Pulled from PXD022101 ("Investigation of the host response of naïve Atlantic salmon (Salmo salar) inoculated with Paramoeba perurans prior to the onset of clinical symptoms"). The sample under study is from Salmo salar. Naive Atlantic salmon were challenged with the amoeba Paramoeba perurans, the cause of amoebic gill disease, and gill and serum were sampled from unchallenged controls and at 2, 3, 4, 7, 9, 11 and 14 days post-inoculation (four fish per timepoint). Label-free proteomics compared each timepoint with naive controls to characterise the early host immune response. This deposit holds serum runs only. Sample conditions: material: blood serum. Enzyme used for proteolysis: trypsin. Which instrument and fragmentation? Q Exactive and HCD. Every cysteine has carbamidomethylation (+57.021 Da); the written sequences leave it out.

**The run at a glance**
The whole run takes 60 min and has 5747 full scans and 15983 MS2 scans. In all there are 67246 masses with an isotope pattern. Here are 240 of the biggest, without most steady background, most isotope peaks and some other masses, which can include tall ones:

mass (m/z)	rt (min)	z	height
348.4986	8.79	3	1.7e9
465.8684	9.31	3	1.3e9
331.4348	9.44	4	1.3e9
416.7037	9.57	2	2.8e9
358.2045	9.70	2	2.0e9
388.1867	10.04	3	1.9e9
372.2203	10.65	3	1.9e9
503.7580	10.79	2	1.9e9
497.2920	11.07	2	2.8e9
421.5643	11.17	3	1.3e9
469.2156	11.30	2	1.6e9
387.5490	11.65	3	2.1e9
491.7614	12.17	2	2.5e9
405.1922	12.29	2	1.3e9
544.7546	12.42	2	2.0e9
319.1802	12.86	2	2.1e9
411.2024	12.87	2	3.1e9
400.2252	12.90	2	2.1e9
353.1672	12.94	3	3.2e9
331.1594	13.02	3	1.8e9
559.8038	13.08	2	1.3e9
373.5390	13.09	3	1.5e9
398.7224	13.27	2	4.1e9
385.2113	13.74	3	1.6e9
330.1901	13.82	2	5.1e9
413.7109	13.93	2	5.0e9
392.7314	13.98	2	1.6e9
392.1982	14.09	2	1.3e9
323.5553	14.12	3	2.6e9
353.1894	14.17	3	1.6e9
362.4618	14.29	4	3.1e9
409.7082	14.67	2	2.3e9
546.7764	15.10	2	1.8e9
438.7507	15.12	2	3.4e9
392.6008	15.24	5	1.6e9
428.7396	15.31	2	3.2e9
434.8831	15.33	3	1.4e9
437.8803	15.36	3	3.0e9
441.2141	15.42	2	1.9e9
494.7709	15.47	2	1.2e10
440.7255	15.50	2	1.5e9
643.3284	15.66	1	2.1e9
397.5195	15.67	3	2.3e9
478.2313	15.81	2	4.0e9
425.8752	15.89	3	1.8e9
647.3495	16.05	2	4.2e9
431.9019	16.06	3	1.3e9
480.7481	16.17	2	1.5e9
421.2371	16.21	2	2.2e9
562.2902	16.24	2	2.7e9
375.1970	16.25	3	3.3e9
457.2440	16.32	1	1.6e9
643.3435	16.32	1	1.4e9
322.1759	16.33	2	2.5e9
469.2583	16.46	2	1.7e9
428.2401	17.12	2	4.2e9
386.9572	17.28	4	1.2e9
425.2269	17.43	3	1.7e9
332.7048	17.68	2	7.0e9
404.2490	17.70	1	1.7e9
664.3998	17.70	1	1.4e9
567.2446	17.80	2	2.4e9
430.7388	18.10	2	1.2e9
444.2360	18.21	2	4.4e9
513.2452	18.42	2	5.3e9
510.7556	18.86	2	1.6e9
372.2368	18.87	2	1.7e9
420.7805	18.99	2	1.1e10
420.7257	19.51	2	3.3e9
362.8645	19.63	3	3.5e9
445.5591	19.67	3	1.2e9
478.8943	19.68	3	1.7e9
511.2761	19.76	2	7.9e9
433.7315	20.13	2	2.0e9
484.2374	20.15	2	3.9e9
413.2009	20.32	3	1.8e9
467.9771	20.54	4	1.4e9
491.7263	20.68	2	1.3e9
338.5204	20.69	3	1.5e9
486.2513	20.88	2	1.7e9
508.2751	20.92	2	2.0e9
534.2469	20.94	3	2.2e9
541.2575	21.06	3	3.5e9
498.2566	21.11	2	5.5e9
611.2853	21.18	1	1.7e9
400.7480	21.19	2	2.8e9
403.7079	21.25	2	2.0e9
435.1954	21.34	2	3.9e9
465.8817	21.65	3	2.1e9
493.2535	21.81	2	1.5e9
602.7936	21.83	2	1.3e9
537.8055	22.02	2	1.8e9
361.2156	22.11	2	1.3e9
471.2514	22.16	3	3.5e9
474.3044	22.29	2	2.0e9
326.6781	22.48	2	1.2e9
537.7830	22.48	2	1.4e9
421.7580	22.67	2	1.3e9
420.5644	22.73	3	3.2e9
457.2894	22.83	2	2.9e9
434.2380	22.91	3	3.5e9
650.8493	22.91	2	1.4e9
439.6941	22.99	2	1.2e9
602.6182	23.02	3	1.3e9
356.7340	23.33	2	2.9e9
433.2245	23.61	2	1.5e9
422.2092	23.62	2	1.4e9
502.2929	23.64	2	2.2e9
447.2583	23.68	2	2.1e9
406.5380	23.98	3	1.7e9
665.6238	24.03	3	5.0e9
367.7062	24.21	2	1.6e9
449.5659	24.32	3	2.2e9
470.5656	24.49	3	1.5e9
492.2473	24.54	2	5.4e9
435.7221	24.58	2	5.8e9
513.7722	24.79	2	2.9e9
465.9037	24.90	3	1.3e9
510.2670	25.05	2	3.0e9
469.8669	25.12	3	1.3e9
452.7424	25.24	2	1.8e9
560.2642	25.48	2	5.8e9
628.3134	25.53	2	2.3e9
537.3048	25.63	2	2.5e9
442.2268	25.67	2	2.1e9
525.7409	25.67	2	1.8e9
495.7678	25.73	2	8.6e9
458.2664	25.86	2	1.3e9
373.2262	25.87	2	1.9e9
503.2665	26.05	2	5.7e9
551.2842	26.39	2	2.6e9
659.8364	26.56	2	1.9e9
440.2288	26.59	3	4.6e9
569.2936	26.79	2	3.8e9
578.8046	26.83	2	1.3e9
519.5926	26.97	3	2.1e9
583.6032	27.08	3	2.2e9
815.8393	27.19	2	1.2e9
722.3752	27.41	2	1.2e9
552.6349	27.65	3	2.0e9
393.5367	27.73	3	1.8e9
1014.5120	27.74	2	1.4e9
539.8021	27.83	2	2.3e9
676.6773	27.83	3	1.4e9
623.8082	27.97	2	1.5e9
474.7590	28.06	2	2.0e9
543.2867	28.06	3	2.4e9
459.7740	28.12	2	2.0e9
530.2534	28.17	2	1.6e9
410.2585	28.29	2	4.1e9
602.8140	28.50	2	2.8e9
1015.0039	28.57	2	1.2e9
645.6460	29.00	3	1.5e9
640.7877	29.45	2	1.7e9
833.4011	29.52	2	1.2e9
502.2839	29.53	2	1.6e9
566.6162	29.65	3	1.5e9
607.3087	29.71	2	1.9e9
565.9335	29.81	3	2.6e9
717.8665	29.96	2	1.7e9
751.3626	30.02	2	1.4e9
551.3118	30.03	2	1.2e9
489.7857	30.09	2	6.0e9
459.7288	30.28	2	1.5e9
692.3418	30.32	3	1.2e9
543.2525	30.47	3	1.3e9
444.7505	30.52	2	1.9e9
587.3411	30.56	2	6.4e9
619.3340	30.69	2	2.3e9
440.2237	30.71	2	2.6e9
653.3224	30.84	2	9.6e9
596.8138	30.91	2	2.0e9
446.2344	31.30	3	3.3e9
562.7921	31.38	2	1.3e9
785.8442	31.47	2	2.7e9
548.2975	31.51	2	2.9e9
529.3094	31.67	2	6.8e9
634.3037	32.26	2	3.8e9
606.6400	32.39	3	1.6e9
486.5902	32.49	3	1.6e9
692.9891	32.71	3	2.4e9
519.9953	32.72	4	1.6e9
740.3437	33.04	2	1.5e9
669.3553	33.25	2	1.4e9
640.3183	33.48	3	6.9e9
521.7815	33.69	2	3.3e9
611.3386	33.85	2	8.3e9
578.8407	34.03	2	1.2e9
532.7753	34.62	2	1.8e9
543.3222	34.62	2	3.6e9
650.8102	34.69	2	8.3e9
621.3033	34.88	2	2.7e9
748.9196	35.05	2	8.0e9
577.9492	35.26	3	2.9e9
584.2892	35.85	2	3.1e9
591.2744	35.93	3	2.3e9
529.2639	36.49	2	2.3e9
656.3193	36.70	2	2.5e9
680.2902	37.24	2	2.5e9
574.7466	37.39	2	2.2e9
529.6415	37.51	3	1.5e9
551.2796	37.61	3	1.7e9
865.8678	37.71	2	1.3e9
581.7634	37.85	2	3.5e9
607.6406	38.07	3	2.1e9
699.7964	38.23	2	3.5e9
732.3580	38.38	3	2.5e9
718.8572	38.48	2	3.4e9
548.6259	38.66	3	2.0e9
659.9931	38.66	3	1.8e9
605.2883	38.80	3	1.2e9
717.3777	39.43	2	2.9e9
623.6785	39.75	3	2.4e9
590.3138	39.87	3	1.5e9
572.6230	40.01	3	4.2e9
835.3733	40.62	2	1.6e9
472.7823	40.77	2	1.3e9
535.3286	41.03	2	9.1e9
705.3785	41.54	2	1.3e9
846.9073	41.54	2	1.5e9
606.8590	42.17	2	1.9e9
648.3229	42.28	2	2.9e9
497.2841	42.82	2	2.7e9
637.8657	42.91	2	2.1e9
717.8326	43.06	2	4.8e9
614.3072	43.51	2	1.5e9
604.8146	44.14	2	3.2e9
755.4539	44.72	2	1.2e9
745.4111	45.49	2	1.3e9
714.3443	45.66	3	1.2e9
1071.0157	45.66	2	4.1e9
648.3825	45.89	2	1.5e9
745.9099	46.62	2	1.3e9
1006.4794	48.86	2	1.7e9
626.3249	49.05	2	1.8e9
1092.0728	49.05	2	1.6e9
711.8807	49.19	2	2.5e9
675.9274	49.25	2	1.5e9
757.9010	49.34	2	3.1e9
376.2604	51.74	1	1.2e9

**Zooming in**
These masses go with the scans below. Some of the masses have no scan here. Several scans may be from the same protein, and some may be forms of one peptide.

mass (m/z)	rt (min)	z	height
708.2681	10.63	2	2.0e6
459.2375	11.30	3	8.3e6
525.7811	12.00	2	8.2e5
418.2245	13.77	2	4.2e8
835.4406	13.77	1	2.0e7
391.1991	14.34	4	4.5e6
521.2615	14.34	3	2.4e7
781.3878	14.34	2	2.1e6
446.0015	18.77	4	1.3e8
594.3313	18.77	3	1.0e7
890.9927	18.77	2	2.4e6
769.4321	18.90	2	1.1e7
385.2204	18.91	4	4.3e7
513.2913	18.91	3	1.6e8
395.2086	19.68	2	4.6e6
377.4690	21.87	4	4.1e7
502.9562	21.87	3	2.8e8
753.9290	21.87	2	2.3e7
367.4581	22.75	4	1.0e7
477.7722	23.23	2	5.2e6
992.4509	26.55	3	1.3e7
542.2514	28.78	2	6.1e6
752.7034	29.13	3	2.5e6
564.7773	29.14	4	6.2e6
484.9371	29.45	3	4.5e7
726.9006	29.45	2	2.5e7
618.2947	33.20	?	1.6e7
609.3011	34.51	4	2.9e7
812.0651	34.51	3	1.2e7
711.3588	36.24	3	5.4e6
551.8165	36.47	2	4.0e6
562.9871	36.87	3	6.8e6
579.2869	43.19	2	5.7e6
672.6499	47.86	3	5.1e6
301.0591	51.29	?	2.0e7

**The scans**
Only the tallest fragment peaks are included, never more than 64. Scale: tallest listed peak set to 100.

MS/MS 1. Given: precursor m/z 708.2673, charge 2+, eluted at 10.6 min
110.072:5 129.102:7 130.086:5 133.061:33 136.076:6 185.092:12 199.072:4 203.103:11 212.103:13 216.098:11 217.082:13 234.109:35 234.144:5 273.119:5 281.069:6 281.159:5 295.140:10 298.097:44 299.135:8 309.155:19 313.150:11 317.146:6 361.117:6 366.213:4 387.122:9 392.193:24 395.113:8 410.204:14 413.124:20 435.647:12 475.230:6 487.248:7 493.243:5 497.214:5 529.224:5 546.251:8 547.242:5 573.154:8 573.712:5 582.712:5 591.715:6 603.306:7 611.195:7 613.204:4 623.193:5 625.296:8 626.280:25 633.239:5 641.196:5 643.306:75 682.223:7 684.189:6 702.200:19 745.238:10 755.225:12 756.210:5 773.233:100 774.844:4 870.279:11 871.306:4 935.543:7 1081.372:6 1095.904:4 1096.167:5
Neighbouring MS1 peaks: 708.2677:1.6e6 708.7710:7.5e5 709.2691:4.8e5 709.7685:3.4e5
Proposed peptide: CHDCEAPPNTTN - very strong, 99%
Protein: Latexin (LXN, B5X2I6)
Explained peaks: 133.061: y1, 234.109: y2, 546.251: y5, 643.306: y6, 298.097: b2, 413.124: b3, 573.154: b4, 702.200: b5, 773.233: b6, 387.122: b6++, 870.279: b7, 435.647: b7++, 1081.372: b9, 591.715: b10++, 216.098: y2-H2O, 217.082: y2-NH3, 317.146: y3-H2O, 529.224: y5-NH3, 625.296: y6-H2O, 626.280: y6-NH3, 395.113: b3-H2O, 684.189: b5-H2O, 755.225: b6-H2O, 582.712: b10-H2O++, 633.239: b11-H2O++, 745.238: a6, 185.092: internal TT-H2O, 203.103: internal TT, 212.103: internal PN, 295.140: internal PNT-H2O, 309.155: internal PPN, 313.150: internal PNT, 361.117: internal CEA, 410.204: internal PPNT, 110.072: imm H

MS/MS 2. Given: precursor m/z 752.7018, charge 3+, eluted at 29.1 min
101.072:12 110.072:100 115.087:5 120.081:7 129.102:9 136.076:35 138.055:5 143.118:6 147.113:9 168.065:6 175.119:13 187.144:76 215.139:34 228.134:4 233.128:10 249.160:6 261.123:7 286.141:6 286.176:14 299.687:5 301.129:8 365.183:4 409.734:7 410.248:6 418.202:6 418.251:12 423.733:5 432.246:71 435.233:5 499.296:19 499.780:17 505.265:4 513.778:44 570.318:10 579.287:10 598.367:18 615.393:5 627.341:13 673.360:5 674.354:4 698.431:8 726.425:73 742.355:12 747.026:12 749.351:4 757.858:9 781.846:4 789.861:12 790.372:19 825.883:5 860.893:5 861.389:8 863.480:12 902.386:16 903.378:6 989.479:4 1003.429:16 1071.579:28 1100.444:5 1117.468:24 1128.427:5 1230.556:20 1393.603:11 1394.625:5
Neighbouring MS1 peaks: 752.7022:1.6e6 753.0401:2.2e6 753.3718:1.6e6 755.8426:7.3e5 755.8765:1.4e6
Proposed peptide: RAATVVQHYLNTCYGSPYR - very strong, 99%
Protein: Latexin (LXN, B5X2I6)
Explained peaks: 175.119: y1, 435.233: y3, 579.287: y5, 742.355: y6, 902.386: y7, 1003.429: y8, 1117.468: y9, 1230.556: y10, 1393.603: y11, 499.296: b5, 598.367: b6, 299.687: b6++, 726.425: b7, 863.480: b8, 432.246: b8++, 513.778: b9++, 570.318: b10++, 627.341: b11++, 418.202: y3-NH3, 1100.444: y9-NH3, 423.733: b8-NH3++, 505.265: b9-NH3++, 698.431: a7, 747.026: parent-NH3+++, 228.134: internal VQ, 233.128: internal PY-CO, 261.123: internal PY, 301.129: internal HY, 101.072: imm Q, 110.072: imm H, 136.076: imm Y

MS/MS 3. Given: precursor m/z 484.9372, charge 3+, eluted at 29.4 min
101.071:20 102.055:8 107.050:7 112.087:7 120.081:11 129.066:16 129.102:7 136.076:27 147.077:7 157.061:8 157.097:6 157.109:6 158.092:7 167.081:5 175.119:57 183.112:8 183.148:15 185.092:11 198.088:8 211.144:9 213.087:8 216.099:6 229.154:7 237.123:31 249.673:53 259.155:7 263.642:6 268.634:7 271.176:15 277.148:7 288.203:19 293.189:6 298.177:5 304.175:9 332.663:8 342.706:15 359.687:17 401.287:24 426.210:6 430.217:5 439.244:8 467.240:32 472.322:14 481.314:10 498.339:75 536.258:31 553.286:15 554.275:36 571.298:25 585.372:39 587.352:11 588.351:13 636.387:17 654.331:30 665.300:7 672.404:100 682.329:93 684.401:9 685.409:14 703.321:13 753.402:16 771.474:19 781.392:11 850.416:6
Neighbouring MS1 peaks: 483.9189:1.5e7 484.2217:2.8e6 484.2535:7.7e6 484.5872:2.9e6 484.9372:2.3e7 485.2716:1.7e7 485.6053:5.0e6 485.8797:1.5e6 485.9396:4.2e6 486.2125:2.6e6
Proposed peptide: RFYSQVSSPLLR - very strong, 99%
Protein: Inter-alpha-trypsin inhibitor heavy chain H2 (LOC106576198, A0A1S3N022)
Explained peaks: 175.119: y1, 288.203: y2, 401.287: y3, 498.339: y4, 249.673: y4++, 585.372: y5, 293.189: y5++, 672.404: y6, 771.474: y7, 304.175: b2, 467.240: b3, 554.275: b4, 682.329: b5, 781.392: b6, 157.109: y1-H2O, 158.092: y1-NH3, 271.176: y2-NH3, 481.314: y4-NH3, 536.258: b4-H2O, 268.634: b4-H2O++, 665.300: b5-NH3, 332.663: b5-H2O++, 850.416: b7-H2O, 426.210: b7-NH3++, 439.244: a3, 654.331: a5, 753.402: a6, 157.097: internal SP-CO, 167.081: internal SP-H2O, 183.148: internal PL-CO, 185.092: internal SP, 198.088: internal SQ-H2O, 211.144: internal PL, 216.099: internal SQ, 298.177: internal SPL, 101.071: imm Q, 112.087: imm R-NH3, 120.081: imm F, 136.076: imm Y

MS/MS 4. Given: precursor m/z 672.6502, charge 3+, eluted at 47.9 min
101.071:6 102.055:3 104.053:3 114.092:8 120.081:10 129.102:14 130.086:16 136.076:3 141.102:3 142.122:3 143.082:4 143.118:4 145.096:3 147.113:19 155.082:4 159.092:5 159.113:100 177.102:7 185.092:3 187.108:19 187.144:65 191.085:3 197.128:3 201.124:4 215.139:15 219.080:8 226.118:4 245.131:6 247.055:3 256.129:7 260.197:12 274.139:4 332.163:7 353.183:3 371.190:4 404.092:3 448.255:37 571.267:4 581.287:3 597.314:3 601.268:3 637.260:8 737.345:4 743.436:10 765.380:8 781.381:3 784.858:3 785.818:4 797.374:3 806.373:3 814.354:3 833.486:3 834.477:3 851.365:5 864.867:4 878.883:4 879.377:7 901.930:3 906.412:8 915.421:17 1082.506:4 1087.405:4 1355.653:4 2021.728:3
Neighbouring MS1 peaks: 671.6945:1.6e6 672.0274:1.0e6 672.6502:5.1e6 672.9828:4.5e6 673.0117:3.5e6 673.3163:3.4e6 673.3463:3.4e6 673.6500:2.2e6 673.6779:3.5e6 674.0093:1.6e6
Proposed peptide: SVSMIMLVSDGDPTVGEIK with a calcium ion in place of two protons (+37.947 Da) (unlocalised) - weak, 40%
Protein: Inter-alpha-trypsin inhibitor heavy chain H2 (LOC106576198, A0A1S3N022), if the peptide is right
Explained peaks: 147.113: y1, 260.197: y2, 743.436: y7, 915.421: y17++, 187.108: b2, 274.139: b3, 129.102: y1-H2O, 130.086: y1-NH3, 797.374: y15-H2O++, 906.412: y17-H2O++, 256.129: b3-H2O, 159.113: a2, 191.085: internal SM-CO, 201.124: internal TV, 219.080: internal SM, 245.131: internal MI, 332.163: internal SMI, 102.055: imm E, 104.053: imm M

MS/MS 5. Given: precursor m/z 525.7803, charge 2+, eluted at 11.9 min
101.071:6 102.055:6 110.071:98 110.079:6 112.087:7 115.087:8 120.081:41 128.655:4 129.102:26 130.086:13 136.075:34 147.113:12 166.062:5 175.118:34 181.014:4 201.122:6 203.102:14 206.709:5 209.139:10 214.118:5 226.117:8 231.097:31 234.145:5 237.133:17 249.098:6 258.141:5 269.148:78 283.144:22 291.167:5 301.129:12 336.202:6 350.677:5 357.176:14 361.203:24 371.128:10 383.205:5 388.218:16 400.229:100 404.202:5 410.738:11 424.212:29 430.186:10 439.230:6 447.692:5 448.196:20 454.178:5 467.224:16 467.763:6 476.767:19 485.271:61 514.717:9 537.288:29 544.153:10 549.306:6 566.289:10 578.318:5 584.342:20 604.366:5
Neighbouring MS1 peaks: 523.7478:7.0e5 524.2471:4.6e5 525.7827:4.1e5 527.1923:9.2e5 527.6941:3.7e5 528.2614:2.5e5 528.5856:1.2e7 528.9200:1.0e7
Proposed peptide: TEVHVPPGSK - very strong, 99%
Protein: Inter-alpha-trypsin inhibitor heavy chain H2 (LOC106576198, A0A1S3N022)
Explained peaks: 147.113: y1, 234.145: y2, 291.167: y3, 388.218: y4, 485.271: y5, 584.342: y6, 361.203: y7++, 410.738: y8++, 231.097: b2, 467.224: b4, 566.289: b5, 129.102: y1-H2O, 130.086: y1-NH3, 203.102: a2, 439.230: a4, 336.202: internal VHV, 102.055: imm E, 110.071: imm H

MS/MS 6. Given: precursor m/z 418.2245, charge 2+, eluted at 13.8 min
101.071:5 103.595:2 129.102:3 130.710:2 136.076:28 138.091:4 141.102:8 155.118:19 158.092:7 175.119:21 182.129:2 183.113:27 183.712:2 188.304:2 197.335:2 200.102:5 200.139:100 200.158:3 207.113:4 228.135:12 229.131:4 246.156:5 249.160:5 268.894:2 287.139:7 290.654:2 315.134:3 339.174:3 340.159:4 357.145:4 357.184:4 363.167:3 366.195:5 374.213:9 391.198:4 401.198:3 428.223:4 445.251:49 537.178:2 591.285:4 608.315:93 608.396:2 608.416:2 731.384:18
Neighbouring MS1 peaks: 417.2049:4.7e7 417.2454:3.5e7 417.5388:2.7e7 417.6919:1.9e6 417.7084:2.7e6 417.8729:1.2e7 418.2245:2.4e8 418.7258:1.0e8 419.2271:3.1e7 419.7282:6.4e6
Proposed peptide: NLYAQAR - very strong, 99%
Protein: Inter-alpha-trypsin inhibitor heavy chain H2 (LOC106576198, A0A1S3N022)
Explained peaks: 175.119: y1, 246.156: y2, 374.213: y3, 445.251: y4, 608.315: y5, 228.135: b2, 391.198: b3, 158.092: y1-NH3, 229.131: y2-NH3, 357.184: y3-NH3, 428.223: y4-NH3, 591.285: y5-NH3, 200.139: a2, 200.102: internal AQ, 363.167: internal YAQ, 101.071: imm Q, 136.076: imm Y

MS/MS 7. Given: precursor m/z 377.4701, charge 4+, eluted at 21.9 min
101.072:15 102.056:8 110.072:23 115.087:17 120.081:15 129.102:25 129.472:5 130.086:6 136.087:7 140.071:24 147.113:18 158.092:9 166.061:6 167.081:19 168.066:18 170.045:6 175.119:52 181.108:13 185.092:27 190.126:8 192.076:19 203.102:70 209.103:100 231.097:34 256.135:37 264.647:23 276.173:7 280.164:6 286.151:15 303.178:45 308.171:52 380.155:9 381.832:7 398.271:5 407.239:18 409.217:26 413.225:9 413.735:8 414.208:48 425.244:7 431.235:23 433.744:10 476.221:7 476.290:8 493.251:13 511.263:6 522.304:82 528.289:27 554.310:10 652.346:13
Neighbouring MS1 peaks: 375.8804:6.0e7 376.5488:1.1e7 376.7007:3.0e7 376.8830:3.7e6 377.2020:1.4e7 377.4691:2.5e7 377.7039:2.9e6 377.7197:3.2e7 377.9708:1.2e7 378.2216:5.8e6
Proposed peptide: AHVVFKPSLPQQR - very strong, 99%
Protein: Inter-alpha-trypsin inhibitor heavy chain H2 (LOC106576198, A0A1S3N022)
Explained peaks: 175.119: y1, 303.178: y2, 431.235: y3, 528.289: y4, 264.647: y4++, 209.103: b2, 308.171: b3, 407.239: b4, 554.310: b5, 433.744: b8++, 158.092: y1-NH3, 286.151: y2-NH3, 413.225: y3-H2O, 414.208: y3-NH3, 511.263: y4-NH3, 256.135: y4-NH3++, 181.108: a2, 167.081: internal PS-H2O, 185.092: internal PS, 276.173: internal FK, 101.072: imm Q, 110.072: imm H, 120.081: imm F

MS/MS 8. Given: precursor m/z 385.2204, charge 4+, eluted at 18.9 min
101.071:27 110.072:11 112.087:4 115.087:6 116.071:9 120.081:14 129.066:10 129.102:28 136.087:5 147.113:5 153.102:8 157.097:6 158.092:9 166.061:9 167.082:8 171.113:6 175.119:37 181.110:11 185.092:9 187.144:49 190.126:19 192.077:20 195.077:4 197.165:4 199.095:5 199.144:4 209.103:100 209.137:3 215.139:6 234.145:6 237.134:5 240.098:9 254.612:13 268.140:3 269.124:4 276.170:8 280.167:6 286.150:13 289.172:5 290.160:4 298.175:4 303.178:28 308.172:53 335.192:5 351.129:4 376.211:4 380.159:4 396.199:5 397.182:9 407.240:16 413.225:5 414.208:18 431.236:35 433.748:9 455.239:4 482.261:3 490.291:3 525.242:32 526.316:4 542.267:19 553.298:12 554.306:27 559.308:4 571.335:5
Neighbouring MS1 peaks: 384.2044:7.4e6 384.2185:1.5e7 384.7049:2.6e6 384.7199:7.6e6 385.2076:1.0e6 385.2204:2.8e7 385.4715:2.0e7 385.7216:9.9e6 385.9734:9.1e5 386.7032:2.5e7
Proposed peptide: AHVVFKPSLQQQR - very strong, 99%
Protein: a variant or close relative of Inter-alpha-trypsin inhibitor heavy chain H2 (LOC106576198, A0A1S3N022)
Explained peaks: 175.119: y1, 303.178: y2, 431.236: y3, 209.103: b2, 308.172: b3, 407.240: b4, 554.306: b5, 433.748: b8++, 490.291: b9++, 158.092: y1-NH3, 286.150: y2-NH3, 413.225: y3-H2O, 414.208: y3-NH3, 542.267: y4-NH3, 290.160: b3-H2O, 181.110: a2, 526.316: a5, 157.097: internal PS-CO, 167.082: internal PS-H2O, 185.092: internal PS, 199.144: internal VV, 237.134: internal HV, 276.170: internal FK, 280.167: internal PSL-H2O, 298.175: internal PSL, 101.071: imm Q, 110.072: imm H, 112.087: imm R-NH3, 120.081: imm F

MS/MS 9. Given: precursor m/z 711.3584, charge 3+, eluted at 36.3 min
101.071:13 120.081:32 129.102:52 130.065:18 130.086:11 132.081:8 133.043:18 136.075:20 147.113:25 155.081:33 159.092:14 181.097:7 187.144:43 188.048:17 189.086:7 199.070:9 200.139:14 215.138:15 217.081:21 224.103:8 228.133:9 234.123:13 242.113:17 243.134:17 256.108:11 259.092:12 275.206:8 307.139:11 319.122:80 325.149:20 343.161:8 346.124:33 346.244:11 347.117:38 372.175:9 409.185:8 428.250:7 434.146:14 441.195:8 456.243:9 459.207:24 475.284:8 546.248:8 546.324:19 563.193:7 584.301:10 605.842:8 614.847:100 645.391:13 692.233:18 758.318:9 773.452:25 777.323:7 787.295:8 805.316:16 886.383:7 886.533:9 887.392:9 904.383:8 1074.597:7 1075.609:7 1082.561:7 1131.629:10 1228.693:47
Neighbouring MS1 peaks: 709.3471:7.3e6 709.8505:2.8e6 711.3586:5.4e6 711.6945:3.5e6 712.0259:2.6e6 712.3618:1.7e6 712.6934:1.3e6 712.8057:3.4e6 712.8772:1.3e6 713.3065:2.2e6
Proposed peptide: CWSEELVPGSTIQVAEAKK - very strong, 99%
Protein: Inter-alpha-trypsin inhibitor heavy chain H2 (LOC106576198, A0A1S3N022)
Explained peaks: 147.113: y1, 275.206: y2, 346.244: y3, 475.284: y4, 546.324: y5, 645.391: y6, 773.452: y7, 886.533: y8, 1131.629: y11, 1228.693: y12, 614.847: y12++, 347.117: b2, 434.146: b3, 563.193: b4, 692.233: b5, 805.316: b6, 904.383: b7, 129.102: y1-H2O, 130.086: y1-NH3, 605.842: y12-H2O++, 886.383: b7-H2O, 133.043: a1, 319.122: a2, 777.323: a6, 155.081: internal PG, 187.144: internal TI-CO, 189.086: internal ST, 199.070: internal SE-H2O, 200.139: internal AK, 215.138: internal TI, 217.081: internal SE, 224.103: internal PGS-H2O, 228.133: internal QV, 242.113: internal PGS, 243.134: internal EL, 259.092: internal EE, 343.161: internal PGST, 346.124: internal SEE, 372.175: internal EEL, 456.243: internal PGSTI, 459.207: internal SEEL, 584.301: internal PGSTIQ, 101.071: imm Q, 159.092: imm W

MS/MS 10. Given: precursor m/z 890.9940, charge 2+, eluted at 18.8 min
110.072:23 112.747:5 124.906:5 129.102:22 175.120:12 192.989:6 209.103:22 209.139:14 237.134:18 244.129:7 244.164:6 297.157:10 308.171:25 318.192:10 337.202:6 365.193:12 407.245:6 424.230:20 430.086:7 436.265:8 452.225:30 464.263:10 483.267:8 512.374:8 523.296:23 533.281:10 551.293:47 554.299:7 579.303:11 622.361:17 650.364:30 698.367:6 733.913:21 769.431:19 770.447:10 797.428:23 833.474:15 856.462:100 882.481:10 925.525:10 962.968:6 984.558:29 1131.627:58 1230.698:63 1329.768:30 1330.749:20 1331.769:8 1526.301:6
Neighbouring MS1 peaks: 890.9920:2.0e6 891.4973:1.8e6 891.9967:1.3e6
Relative to scan 8, the neutral mass is about 243.12 Da heavier. Shared peaks include that scan's y1. Moved by the same mass: scan 8's b2 to 452.225 (b4 here), b3 to 551.293 (b5 here), b4 to 650.364 (b6 here), b5 to 797.428 (b7 here).
Proposed peptide: DKAHVVFKPSLQQQR - very strong, 99%
Protein: a variant or close relative of Inter-alpha-trypsin inhibitor heavy chain H2 (LOC106576198, A0A1S3N022)
Explained peaks: 175.120: y1, 856.462: y7, 984.558: y8, 1131.627: y9, 1230.698: y10, 1329.768: y11, 733.913: y12++, 769.431: y13++, 833.474: y14++, 244.129: b2, 452.225: b4, 551.293: b5, 650.364: b6, 797.428: b7, 925.525: b8, 297.157: b3-H2O, 533.281: b5-H2O, 424.230: a4, 523.296: a5, 882.481: parent-NH3++, 209.103: internal AH, 209.139: internal HV-CO, 237.134: internal HV, 308.171: internal AHV, 436.265: internal KAHV, 110.072: imm H

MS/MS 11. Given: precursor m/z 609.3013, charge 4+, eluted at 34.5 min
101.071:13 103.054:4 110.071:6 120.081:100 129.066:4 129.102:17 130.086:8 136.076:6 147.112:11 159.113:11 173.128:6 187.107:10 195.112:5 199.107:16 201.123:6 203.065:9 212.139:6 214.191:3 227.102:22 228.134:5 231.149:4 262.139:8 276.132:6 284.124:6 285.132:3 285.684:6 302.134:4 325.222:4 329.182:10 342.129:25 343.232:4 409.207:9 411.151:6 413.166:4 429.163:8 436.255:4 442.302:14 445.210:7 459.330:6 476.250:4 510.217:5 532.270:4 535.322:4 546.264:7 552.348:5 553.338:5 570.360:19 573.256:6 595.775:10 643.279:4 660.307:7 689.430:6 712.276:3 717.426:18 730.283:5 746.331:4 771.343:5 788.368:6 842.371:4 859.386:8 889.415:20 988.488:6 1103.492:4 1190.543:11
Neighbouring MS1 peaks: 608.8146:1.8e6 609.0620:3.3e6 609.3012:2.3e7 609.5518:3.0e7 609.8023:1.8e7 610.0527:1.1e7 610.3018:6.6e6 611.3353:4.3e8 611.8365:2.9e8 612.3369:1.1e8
Proposed peptide: KITVQFPEDSVSDVTQNHFDK - very strong, 99%
Protein: Inter-alpha-trypsin inhibitor heavy chain H2 (LOC106576198, A0A1S3N022)
Explained peaks: 147.112: y1, 262.139: y2, 409.207: y3, 546.264: y4, 660.307: y5, 788.368: y6, 889.415: y7, 445.210: y7++, 988.488: y8, 1190.543: y10, 595.775: y10++, 746.331: y13++, 859.386: y15++, 573.256: y15+++, 343.232: b3, 442.302: b4, 570.360: b5, 285.684: b5++, 717.426: b6, 129.102: y1-H2O, 130.086: y1-NH3, 643.279: y5-NH3, 771.343: y6-NH3, 325.222: b3-H2O, 552.348: b5-H2O, 553.338: b5-NH3, 214.191: a2, 689.430: a6, 159.113: internal SV-CO, 173.128: internal TV-CO, 187.107: internal SV, 199.107: internal PE-CO, 201.123: internal TV, 203.065: internal DS, 227.102: internal PE, 228.134: internal VQ, 276.132: internal QF, 284.124: internal DSV-H2O, 285.132: internal HF, 302.134: internal DSV, 329.182: internal TVQ, 342.129: internal PED, 429.163: internal PEDS, 476.250: internal TVQF, 101.071: imm Q, 110.071: imm H, 120.081: imm F

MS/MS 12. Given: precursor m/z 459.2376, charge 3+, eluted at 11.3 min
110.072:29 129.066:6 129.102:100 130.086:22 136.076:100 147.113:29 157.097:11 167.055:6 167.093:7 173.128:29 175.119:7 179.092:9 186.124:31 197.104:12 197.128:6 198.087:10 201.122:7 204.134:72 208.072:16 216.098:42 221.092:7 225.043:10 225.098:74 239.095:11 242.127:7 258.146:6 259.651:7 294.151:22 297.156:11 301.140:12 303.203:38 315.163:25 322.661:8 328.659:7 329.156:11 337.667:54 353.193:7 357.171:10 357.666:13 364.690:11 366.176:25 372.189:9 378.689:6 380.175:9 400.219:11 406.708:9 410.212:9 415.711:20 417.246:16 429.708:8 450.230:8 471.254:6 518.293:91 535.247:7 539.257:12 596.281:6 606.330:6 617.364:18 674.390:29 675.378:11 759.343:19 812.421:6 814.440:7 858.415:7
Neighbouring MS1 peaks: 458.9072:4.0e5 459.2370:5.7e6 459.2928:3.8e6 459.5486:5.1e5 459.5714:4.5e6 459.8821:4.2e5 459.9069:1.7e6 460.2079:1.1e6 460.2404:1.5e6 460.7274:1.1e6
Proposed peptide: VGGTSEVEVNEKK - strong, 90%
Protein: Heat shock protein 60 (hsp60, Q8UWF4)
Explained peaks: 147.113: y1, 518.293: y4, 259.651: y4++, 617.364: y5, 157.097: b2, 315.163: b4, 759.343: b8, 858.415: b9, 130.086: y1-NH3, 297.156: b4-H2O, 129.102: a2, 186.124: a3, 198.087: internal GGT-H2O, 216.098: internal GGT, 372.189: internal NEK, 471.254: internal VNEK

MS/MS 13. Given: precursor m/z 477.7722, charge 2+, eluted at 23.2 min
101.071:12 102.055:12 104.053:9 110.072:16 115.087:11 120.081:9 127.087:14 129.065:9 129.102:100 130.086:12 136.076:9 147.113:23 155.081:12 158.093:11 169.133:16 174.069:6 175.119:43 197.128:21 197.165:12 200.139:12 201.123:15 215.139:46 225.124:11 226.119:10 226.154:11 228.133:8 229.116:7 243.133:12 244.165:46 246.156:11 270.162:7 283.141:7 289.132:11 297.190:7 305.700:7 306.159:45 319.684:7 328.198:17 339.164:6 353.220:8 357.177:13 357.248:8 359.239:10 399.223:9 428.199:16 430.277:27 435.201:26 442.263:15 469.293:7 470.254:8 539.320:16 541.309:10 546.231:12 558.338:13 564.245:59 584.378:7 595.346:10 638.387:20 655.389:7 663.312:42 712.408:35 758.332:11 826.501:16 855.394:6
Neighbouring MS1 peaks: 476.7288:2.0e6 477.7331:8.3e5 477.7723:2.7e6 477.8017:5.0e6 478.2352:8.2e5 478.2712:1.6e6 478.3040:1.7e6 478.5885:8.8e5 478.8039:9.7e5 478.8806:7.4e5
Proposed peptide: no confident match

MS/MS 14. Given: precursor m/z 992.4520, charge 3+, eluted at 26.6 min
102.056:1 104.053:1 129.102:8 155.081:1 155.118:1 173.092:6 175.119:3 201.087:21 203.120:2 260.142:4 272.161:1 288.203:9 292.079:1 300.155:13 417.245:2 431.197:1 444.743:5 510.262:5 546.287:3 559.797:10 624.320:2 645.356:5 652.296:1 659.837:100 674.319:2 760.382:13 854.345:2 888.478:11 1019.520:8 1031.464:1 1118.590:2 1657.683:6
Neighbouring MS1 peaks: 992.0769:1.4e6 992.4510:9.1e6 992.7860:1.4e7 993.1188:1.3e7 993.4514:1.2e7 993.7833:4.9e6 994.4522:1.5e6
Proposed peptide: no peptide assigned

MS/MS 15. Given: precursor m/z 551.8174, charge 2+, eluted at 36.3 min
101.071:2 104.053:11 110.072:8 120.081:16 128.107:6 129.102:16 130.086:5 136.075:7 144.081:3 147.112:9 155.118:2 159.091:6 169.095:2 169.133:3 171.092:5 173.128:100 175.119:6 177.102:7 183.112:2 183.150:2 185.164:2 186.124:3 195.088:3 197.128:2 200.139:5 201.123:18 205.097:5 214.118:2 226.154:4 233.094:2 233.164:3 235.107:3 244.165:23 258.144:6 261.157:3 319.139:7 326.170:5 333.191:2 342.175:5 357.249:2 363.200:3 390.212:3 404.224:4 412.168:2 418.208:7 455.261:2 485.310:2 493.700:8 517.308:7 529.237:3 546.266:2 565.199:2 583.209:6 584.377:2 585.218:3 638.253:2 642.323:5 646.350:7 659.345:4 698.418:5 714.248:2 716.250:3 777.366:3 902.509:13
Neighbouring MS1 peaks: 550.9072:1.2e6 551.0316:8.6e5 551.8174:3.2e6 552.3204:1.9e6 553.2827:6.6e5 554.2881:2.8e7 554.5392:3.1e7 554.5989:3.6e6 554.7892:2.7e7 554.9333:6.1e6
Proposed peptide: SIGFNVQIPK - very strong, 99%
Protein: Inter-alpha-trypsin inhibitor heavy chain H2 (LOC106576198, A0A1S3N022)
Explained peaks: 147.112: y1, 244.165: y2, 357.249: y3, 485.310: y4, 584.377: y5, 698.418: y6, 902.509: y8, 201.123: b2, 258.144: b3, 129.102: y1-H2O, 130.086: y1-NH3, 226.154: y2-H2O, 183.112: b2-H2O, 173.128: a2, 177.102: internal GF-CO, 186.124: internal NV-CO, 205.097: internal GF, 214.118: internal NV, 319.139: internal GFN, 342.175: internal NVQ, 418.208: internal GFNV, 455.261: internal NVQI, 101.071: imm Q, 120.081: imm F

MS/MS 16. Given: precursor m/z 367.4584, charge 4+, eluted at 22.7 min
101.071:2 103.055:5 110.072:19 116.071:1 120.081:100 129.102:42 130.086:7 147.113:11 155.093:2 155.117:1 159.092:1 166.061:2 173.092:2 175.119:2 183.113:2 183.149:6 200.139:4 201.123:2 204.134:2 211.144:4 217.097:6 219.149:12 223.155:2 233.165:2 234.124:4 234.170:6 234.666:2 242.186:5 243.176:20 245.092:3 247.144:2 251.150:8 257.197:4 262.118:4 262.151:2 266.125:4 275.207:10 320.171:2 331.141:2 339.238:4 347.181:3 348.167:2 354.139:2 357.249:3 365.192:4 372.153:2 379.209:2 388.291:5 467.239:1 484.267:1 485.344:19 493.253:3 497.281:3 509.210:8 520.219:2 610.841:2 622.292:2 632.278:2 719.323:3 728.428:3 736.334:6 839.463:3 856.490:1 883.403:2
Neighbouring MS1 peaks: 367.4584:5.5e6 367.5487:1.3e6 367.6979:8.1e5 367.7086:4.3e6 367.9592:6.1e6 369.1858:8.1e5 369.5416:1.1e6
Proposed peptide: VFNLHQGADPLKK - very strong, 99%
Protein: Inter-alpha-trypsin inhibitor heavy chain H2 (LOC106576198, A0A1S3N022)
Explained peaks: 147.113: y1, 275.207: y2, 388.291: y3, 485.344: y4, 243.176: y4++, 728.428: y7, 856.490: y8, 497.281: y9++, 610.841: y11++, 247.144: b2, 129.102: y1-H2O, 130.086: y1-NH3, 257.197: y2-H2O, 839.463: y8-NH3, 219.149: a2, 183.149: internal PL-CO, 211.144: internal PL, 223.155: internal LH-CO, 234.124: internal FN-CO, 242.186: internal LK, 251.150: internal LH, 262.118: internal FN, 266.125: internal HQ, 339.238: internal PLK, 365.192: internal NLH, 372.153: internal QGAD, 379.209: internal LHQ, 493.253: internal NLHQ, 101.071: imm Q, 110.072: imm H, 120.081: imm F

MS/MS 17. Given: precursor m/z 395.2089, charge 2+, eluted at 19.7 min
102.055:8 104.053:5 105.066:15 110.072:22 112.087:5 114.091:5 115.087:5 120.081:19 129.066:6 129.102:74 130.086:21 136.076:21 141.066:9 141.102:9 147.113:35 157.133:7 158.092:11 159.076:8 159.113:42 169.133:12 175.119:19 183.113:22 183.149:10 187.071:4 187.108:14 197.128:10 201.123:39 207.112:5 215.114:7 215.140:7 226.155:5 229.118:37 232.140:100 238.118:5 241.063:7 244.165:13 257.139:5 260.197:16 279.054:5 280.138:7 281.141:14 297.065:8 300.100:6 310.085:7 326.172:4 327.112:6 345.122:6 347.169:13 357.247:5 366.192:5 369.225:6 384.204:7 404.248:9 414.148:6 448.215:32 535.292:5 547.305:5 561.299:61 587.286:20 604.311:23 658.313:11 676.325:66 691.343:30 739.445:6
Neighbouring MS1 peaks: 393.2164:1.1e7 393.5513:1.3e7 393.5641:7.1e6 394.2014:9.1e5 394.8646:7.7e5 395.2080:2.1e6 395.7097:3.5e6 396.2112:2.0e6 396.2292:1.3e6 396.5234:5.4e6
Proposed peptide: IDLTDGR - very strong, 99%
Protein: Inter-alpha-trypsin inhibitor heavy chain H2 (LOC106576198, A0A1S3N022)
Explained peaks: 175.119: y1, 232.140: y2, 347.169: y3, 448.215: y4, 561.299: y5, 676.325: y6, 229.118: b2, 158.092: y1-NH3, 215.114: y2-NH3, 658.313: y6-H2O, 201.123: a2, 112.087: imm R-NH3

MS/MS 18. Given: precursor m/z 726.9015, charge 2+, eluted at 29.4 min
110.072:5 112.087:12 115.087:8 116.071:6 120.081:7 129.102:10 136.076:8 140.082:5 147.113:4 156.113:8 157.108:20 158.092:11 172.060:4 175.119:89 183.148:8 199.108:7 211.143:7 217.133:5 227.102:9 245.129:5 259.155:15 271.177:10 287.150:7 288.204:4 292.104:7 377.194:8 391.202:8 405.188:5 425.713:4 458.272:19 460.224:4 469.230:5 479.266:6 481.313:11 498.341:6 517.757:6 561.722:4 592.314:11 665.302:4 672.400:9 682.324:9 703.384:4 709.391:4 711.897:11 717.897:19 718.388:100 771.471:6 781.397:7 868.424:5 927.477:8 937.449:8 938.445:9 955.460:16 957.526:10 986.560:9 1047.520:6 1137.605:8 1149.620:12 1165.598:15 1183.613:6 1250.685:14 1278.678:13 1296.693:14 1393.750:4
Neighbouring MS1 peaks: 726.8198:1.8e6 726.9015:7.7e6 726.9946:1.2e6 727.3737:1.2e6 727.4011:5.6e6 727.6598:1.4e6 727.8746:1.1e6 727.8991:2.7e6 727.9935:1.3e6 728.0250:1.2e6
The same neutral mass as scan 3, at another charge and at about the same time. Shared peaks include scan 3's b5, b6, y1, y2, y4, y6 and y7.
Proposed peptide: RFYSQVSSPLLR - very strong, 99%
Protein: Inter-alpha-trypsin inhibitor heavy chain H2 (LOC106576198, A0A1S3N022)
Explained peaks: 175.119: y1, 288.204: y2, 498.341: y4, 672.400: y6, 771.471: y7, 986.560: y9, 1149.620: y10, 1296.693: y11, 682.324: b5, 781.397: b6, 391.202: b6++, 868.424: b7, 955.460: b8, 1165.598: b10, 1278.678: b11, 157.108: y1-H2O, 158.092: y1-NH3, 271.177: y2-NH3, 481.313: y4-NH3, 287.150: b2-NH3, 665.302: b5-NH3, 425.713: b7-H2O++, 937.449: b8-H2O, 938.445: b8-NH3, 469.230: b8-H2O++, 517.757: b9-H2O++, 1137.605: a10, 1250.685: a11, 717.897: parent-H2O++, 718.388: parent-NH3++, 183.148: internal PL-CO, 211.143: internal PL, 112.087: imm R-NH3, 120.081: imm F, 136.076: imm Y

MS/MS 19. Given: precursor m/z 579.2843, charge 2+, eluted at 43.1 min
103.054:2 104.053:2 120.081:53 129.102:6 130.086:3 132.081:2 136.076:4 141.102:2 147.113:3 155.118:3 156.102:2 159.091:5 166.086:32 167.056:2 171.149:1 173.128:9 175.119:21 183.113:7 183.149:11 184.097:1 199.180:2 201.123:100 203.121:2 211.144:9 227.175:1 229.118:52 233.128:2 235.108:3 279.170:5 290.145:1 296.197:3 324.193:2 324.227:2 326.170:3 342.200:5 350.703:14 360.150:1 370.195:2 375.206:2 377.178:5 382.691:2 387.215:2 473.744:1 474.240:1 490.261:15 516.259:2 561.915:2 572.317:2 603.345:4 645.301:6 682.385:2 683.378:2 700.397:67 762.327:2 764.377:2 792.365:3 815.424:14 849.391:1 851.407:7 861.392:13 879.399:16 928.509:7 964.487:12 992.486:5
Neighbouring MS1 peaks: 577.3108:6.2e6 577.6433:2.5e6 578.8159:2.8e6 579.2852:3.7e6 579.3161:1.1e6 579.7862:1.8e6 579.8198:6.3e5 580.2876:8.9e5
Proposed peptide: VMREEFSLF - very strong, 99%
Protein: Inter-alpha-trypsin inhibitor heavy chain H2 (LOC106576198, A0A1S3N022)
Explained peaks: 166.086: y1, 279.170: y2, 387.215: b3, 516.259: b4, 645.301: b5, 792.365: b6, 879.399: b7, 992.486: b8, 861.392: b7-H2O, 203.121: a2, 764.377: a6, 851.407: a7, 964.487: a8, 104.053: imm M, 120.081: imm F

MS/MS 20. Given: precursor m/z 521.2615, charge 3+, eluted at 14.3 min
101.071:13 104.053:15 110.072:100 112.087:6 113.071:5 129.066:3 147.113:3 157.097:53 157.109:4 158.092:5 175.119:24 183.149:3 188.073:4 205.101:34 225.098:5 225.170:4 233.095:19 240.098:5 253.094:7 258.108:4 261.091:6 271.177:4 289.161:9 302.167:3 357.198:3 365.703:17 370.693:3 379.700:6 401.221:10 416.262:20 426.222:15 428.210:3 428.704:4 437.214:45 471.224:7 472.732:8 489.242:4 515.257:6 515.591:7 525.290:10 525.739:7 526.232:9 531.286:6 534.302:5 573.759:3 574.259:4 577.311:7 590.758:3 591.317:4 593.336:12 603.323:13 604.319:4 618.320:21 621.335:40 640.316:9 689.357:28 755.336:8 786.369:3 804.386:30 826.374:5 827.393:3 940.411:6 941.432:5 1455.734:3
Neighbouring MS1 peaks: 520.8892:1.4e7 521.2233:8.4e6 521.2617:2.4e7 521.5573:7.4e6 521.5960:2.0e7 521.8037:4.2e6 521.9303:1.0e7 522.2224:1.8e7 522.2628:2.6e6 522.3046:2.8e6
Proposed peptide: RIYTSHDASDQIR - very strong, 99%
Protein: Inter-alpha-trypsin inhibitor heavy chain H2 (LOC106576198, A0A1S3N022)
Explained peaks: 175.119: y1, 416.262: y3, 531.286: y4, 618.320: y5, 689.357: y6, 804.386: y7, 941.432: y8, 471.224: y8++, 534.302: b4, 621.335: b5, 379.700: b6++, 437.214: b7++, 472.732: b8++, 573.759: b10++, 157.109: y1-H2O, 158.092: y1-NH3, 271.177: y2-NH3, 786.369: y7-H2O, 603.323: b5-H2O, 302.167: b5-H2O++, 370.693: b6-H2O++, 428.210: b7-H2O++, 428.704: b7-NH3++, 593.336: a5, 515.257: parent-H2O+++, 515.591: parent-NH3+++, 225.098: internal SH, 253.094: internal HD, 101.071: imm Q, 110.072: imm H, 112.087: imm R-NH3, 574.259: b10++ 13C

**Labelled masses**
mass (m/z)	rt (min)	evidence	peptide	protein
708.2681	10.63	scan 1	CHDCEAPPNTTN	LXN
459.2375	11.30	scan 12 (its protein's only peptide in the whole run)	VGGTSEVEVNEKK	hsp60 (rests on one peptide)
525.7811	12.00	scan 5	TEVHVPPGSK	Inter-alpha-trypsin inhibitor heavy chain H2 (A0A1S3N022)
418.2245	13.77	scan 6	NLYAQAR	Inter-alpha-trypsin inhibitor heavy chain H2 (A0A1S3N022)
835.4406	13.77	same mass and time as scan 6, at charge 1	NLYAQAR	Inter-alpha-trypsin inhibitor heavy chain H2 (A0A1S3N022)
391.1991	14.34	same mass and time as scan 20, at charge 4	RIYTSHDASDQIR	Inter-alpha-trypsin inhibitor heavy chain H2 (A0A1S3N022)
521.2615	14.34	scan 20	RIYTSHDASDQIR	Inter-alpha-trypsin inhibitor heavy chain H2 (A0A1S3N022)
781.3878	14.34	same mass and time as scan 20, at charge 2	RIYTSHDASDQIR	Inter-alpha-trypsin inhibitor heavy chain H2 (A0A1S3N022)
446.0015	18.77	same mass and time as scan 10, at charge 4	DKAHVVFKPSLQQQR	a variant or close relative of Inter-alpha-trypsin inhibitor heavy chain H2 (A0A1S3N022)
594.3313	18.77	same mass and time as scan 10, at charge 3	DKAHVVFKPSLQQQR	a variant or close relative of Inter-alpha-trypsin inhibitor heavy chain H2 (A0A1S3N022)
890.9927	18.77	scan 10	DKAHVVFKPSLQQQR	a variant or close relative of Inter-alpha-trypsin inhibitor heavy chain H2 (A0A1S3N022)
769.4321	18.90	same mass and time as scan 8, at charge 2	AHVVFKPSLQQQR	a variant or close relative of Inter-alpha-trypsin inhibitor heavy chain H2 (A0A1S3N022)
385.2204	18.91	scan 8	AHVVFKPSLQQQR	a variant or close relative of Inter-alpha-trypsin inhibitor heavy chain H2 (A0A1S3N022)
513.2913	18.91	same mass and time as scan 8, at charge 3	AHVVFKPSLQQQR	a variant or close relative of Inter-alpha-trypsin inhibitor heavy chain H2 (A0A1S3N022)
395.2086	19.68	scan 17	IDLTDGR	Inter-alpha-trypsin inhibitor heavy chain H2 (A0A1S3N022)
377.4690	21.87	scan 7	AHVVFKPSLPQQR	Inter-alpha-trypsin inhibitor heavy chain H2 (A0A1S3N022)
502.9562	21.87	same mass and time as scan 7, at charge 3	AHVVFKPSLPQQR	Inter-alpha-trypsin inhibitor heavy chain H2 (A0A1S3N022)
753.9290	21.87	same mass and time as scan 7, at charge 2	AHVVFKPSLPQQR	Inter-alpha-trypsin inhibitor heavy chain H2 (A0A1S3N022)
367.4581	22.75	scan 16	VFNLHQGADPLKK	Inter-alpha-trypsin inhibitor heavy chain H2 (A0A1S3N022)
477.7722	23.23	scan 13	not assigned	-
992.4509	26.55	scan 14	not assigned	-
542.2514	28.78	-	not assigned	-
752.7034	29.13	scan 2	RAATVVQHYLNTCYGSPYR	LXN
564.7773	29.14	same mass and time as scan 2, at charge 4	RAATVVQHYLNTCYGSPYR	LXN
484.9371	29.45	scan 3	RFYSQVSSPLLR	Inter-alpha-trypsin inhibitor heavy chain H2 (A0A1S3N022)
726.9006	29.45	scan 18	RFYSQVSSPLLR	Inter-alpha-trypsin inhibitor heavy chain H2 (A0A1S3N022)
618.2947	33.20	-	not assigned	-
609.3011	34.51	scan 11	KITVQFPEDSVSDVTQNHFDK	Inter-alpha-trypsin inhibitor heavy chain H2 (A0A1S3N022)
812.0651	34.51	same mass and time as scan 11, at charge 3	KITVQFPEDSVSDVTQNHFDK	Inter-alpha-trypsin inhibitor heavy chain H2 (A0A1S3N022)
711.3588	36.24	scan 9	CWSEELVPGSTIQVAEAKK	Inter-alpha-trypsin inhibitor heavy chain H2 (A0A1S3N022)
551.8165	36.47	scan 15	SIGFNVQIPK	Inter-alpha-trypsin inhibitor heavy chain H2 (A0A1S3N022)
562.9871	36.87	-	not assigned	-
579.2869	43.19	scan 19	VMREEFSLF	Inter-alpha-trypsin inhibitor heavy chain H2 (A0A1S3N022)
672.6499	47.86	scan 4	SVSMIMLVSDGDPTVGEIK + a calcium ion in place of two protons (+37.947 Da) (site open) (only a guess)	Inter-alpha-trypsin inhibitor heavy chain H2 (A0A1S3N022), if the peptide is right
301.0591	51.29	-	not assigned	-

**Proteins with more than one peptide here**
- Scans 1 and 2: 2 peptides of Latexin (LXN, B5X2I6). These scans cover residues 71-89 and 275-286 of its 286 residues.
- Scans 3, 5, 6, 7, 8, 9, 10, 11, 15, 16, 17, 18, 19 and 20: 13 peptides of Inter-alpha-trypsin inhibitor heavy chain H2 (LOC106576198, A0A1S3N022) or of its close relatives. Scan 4 may belong here too.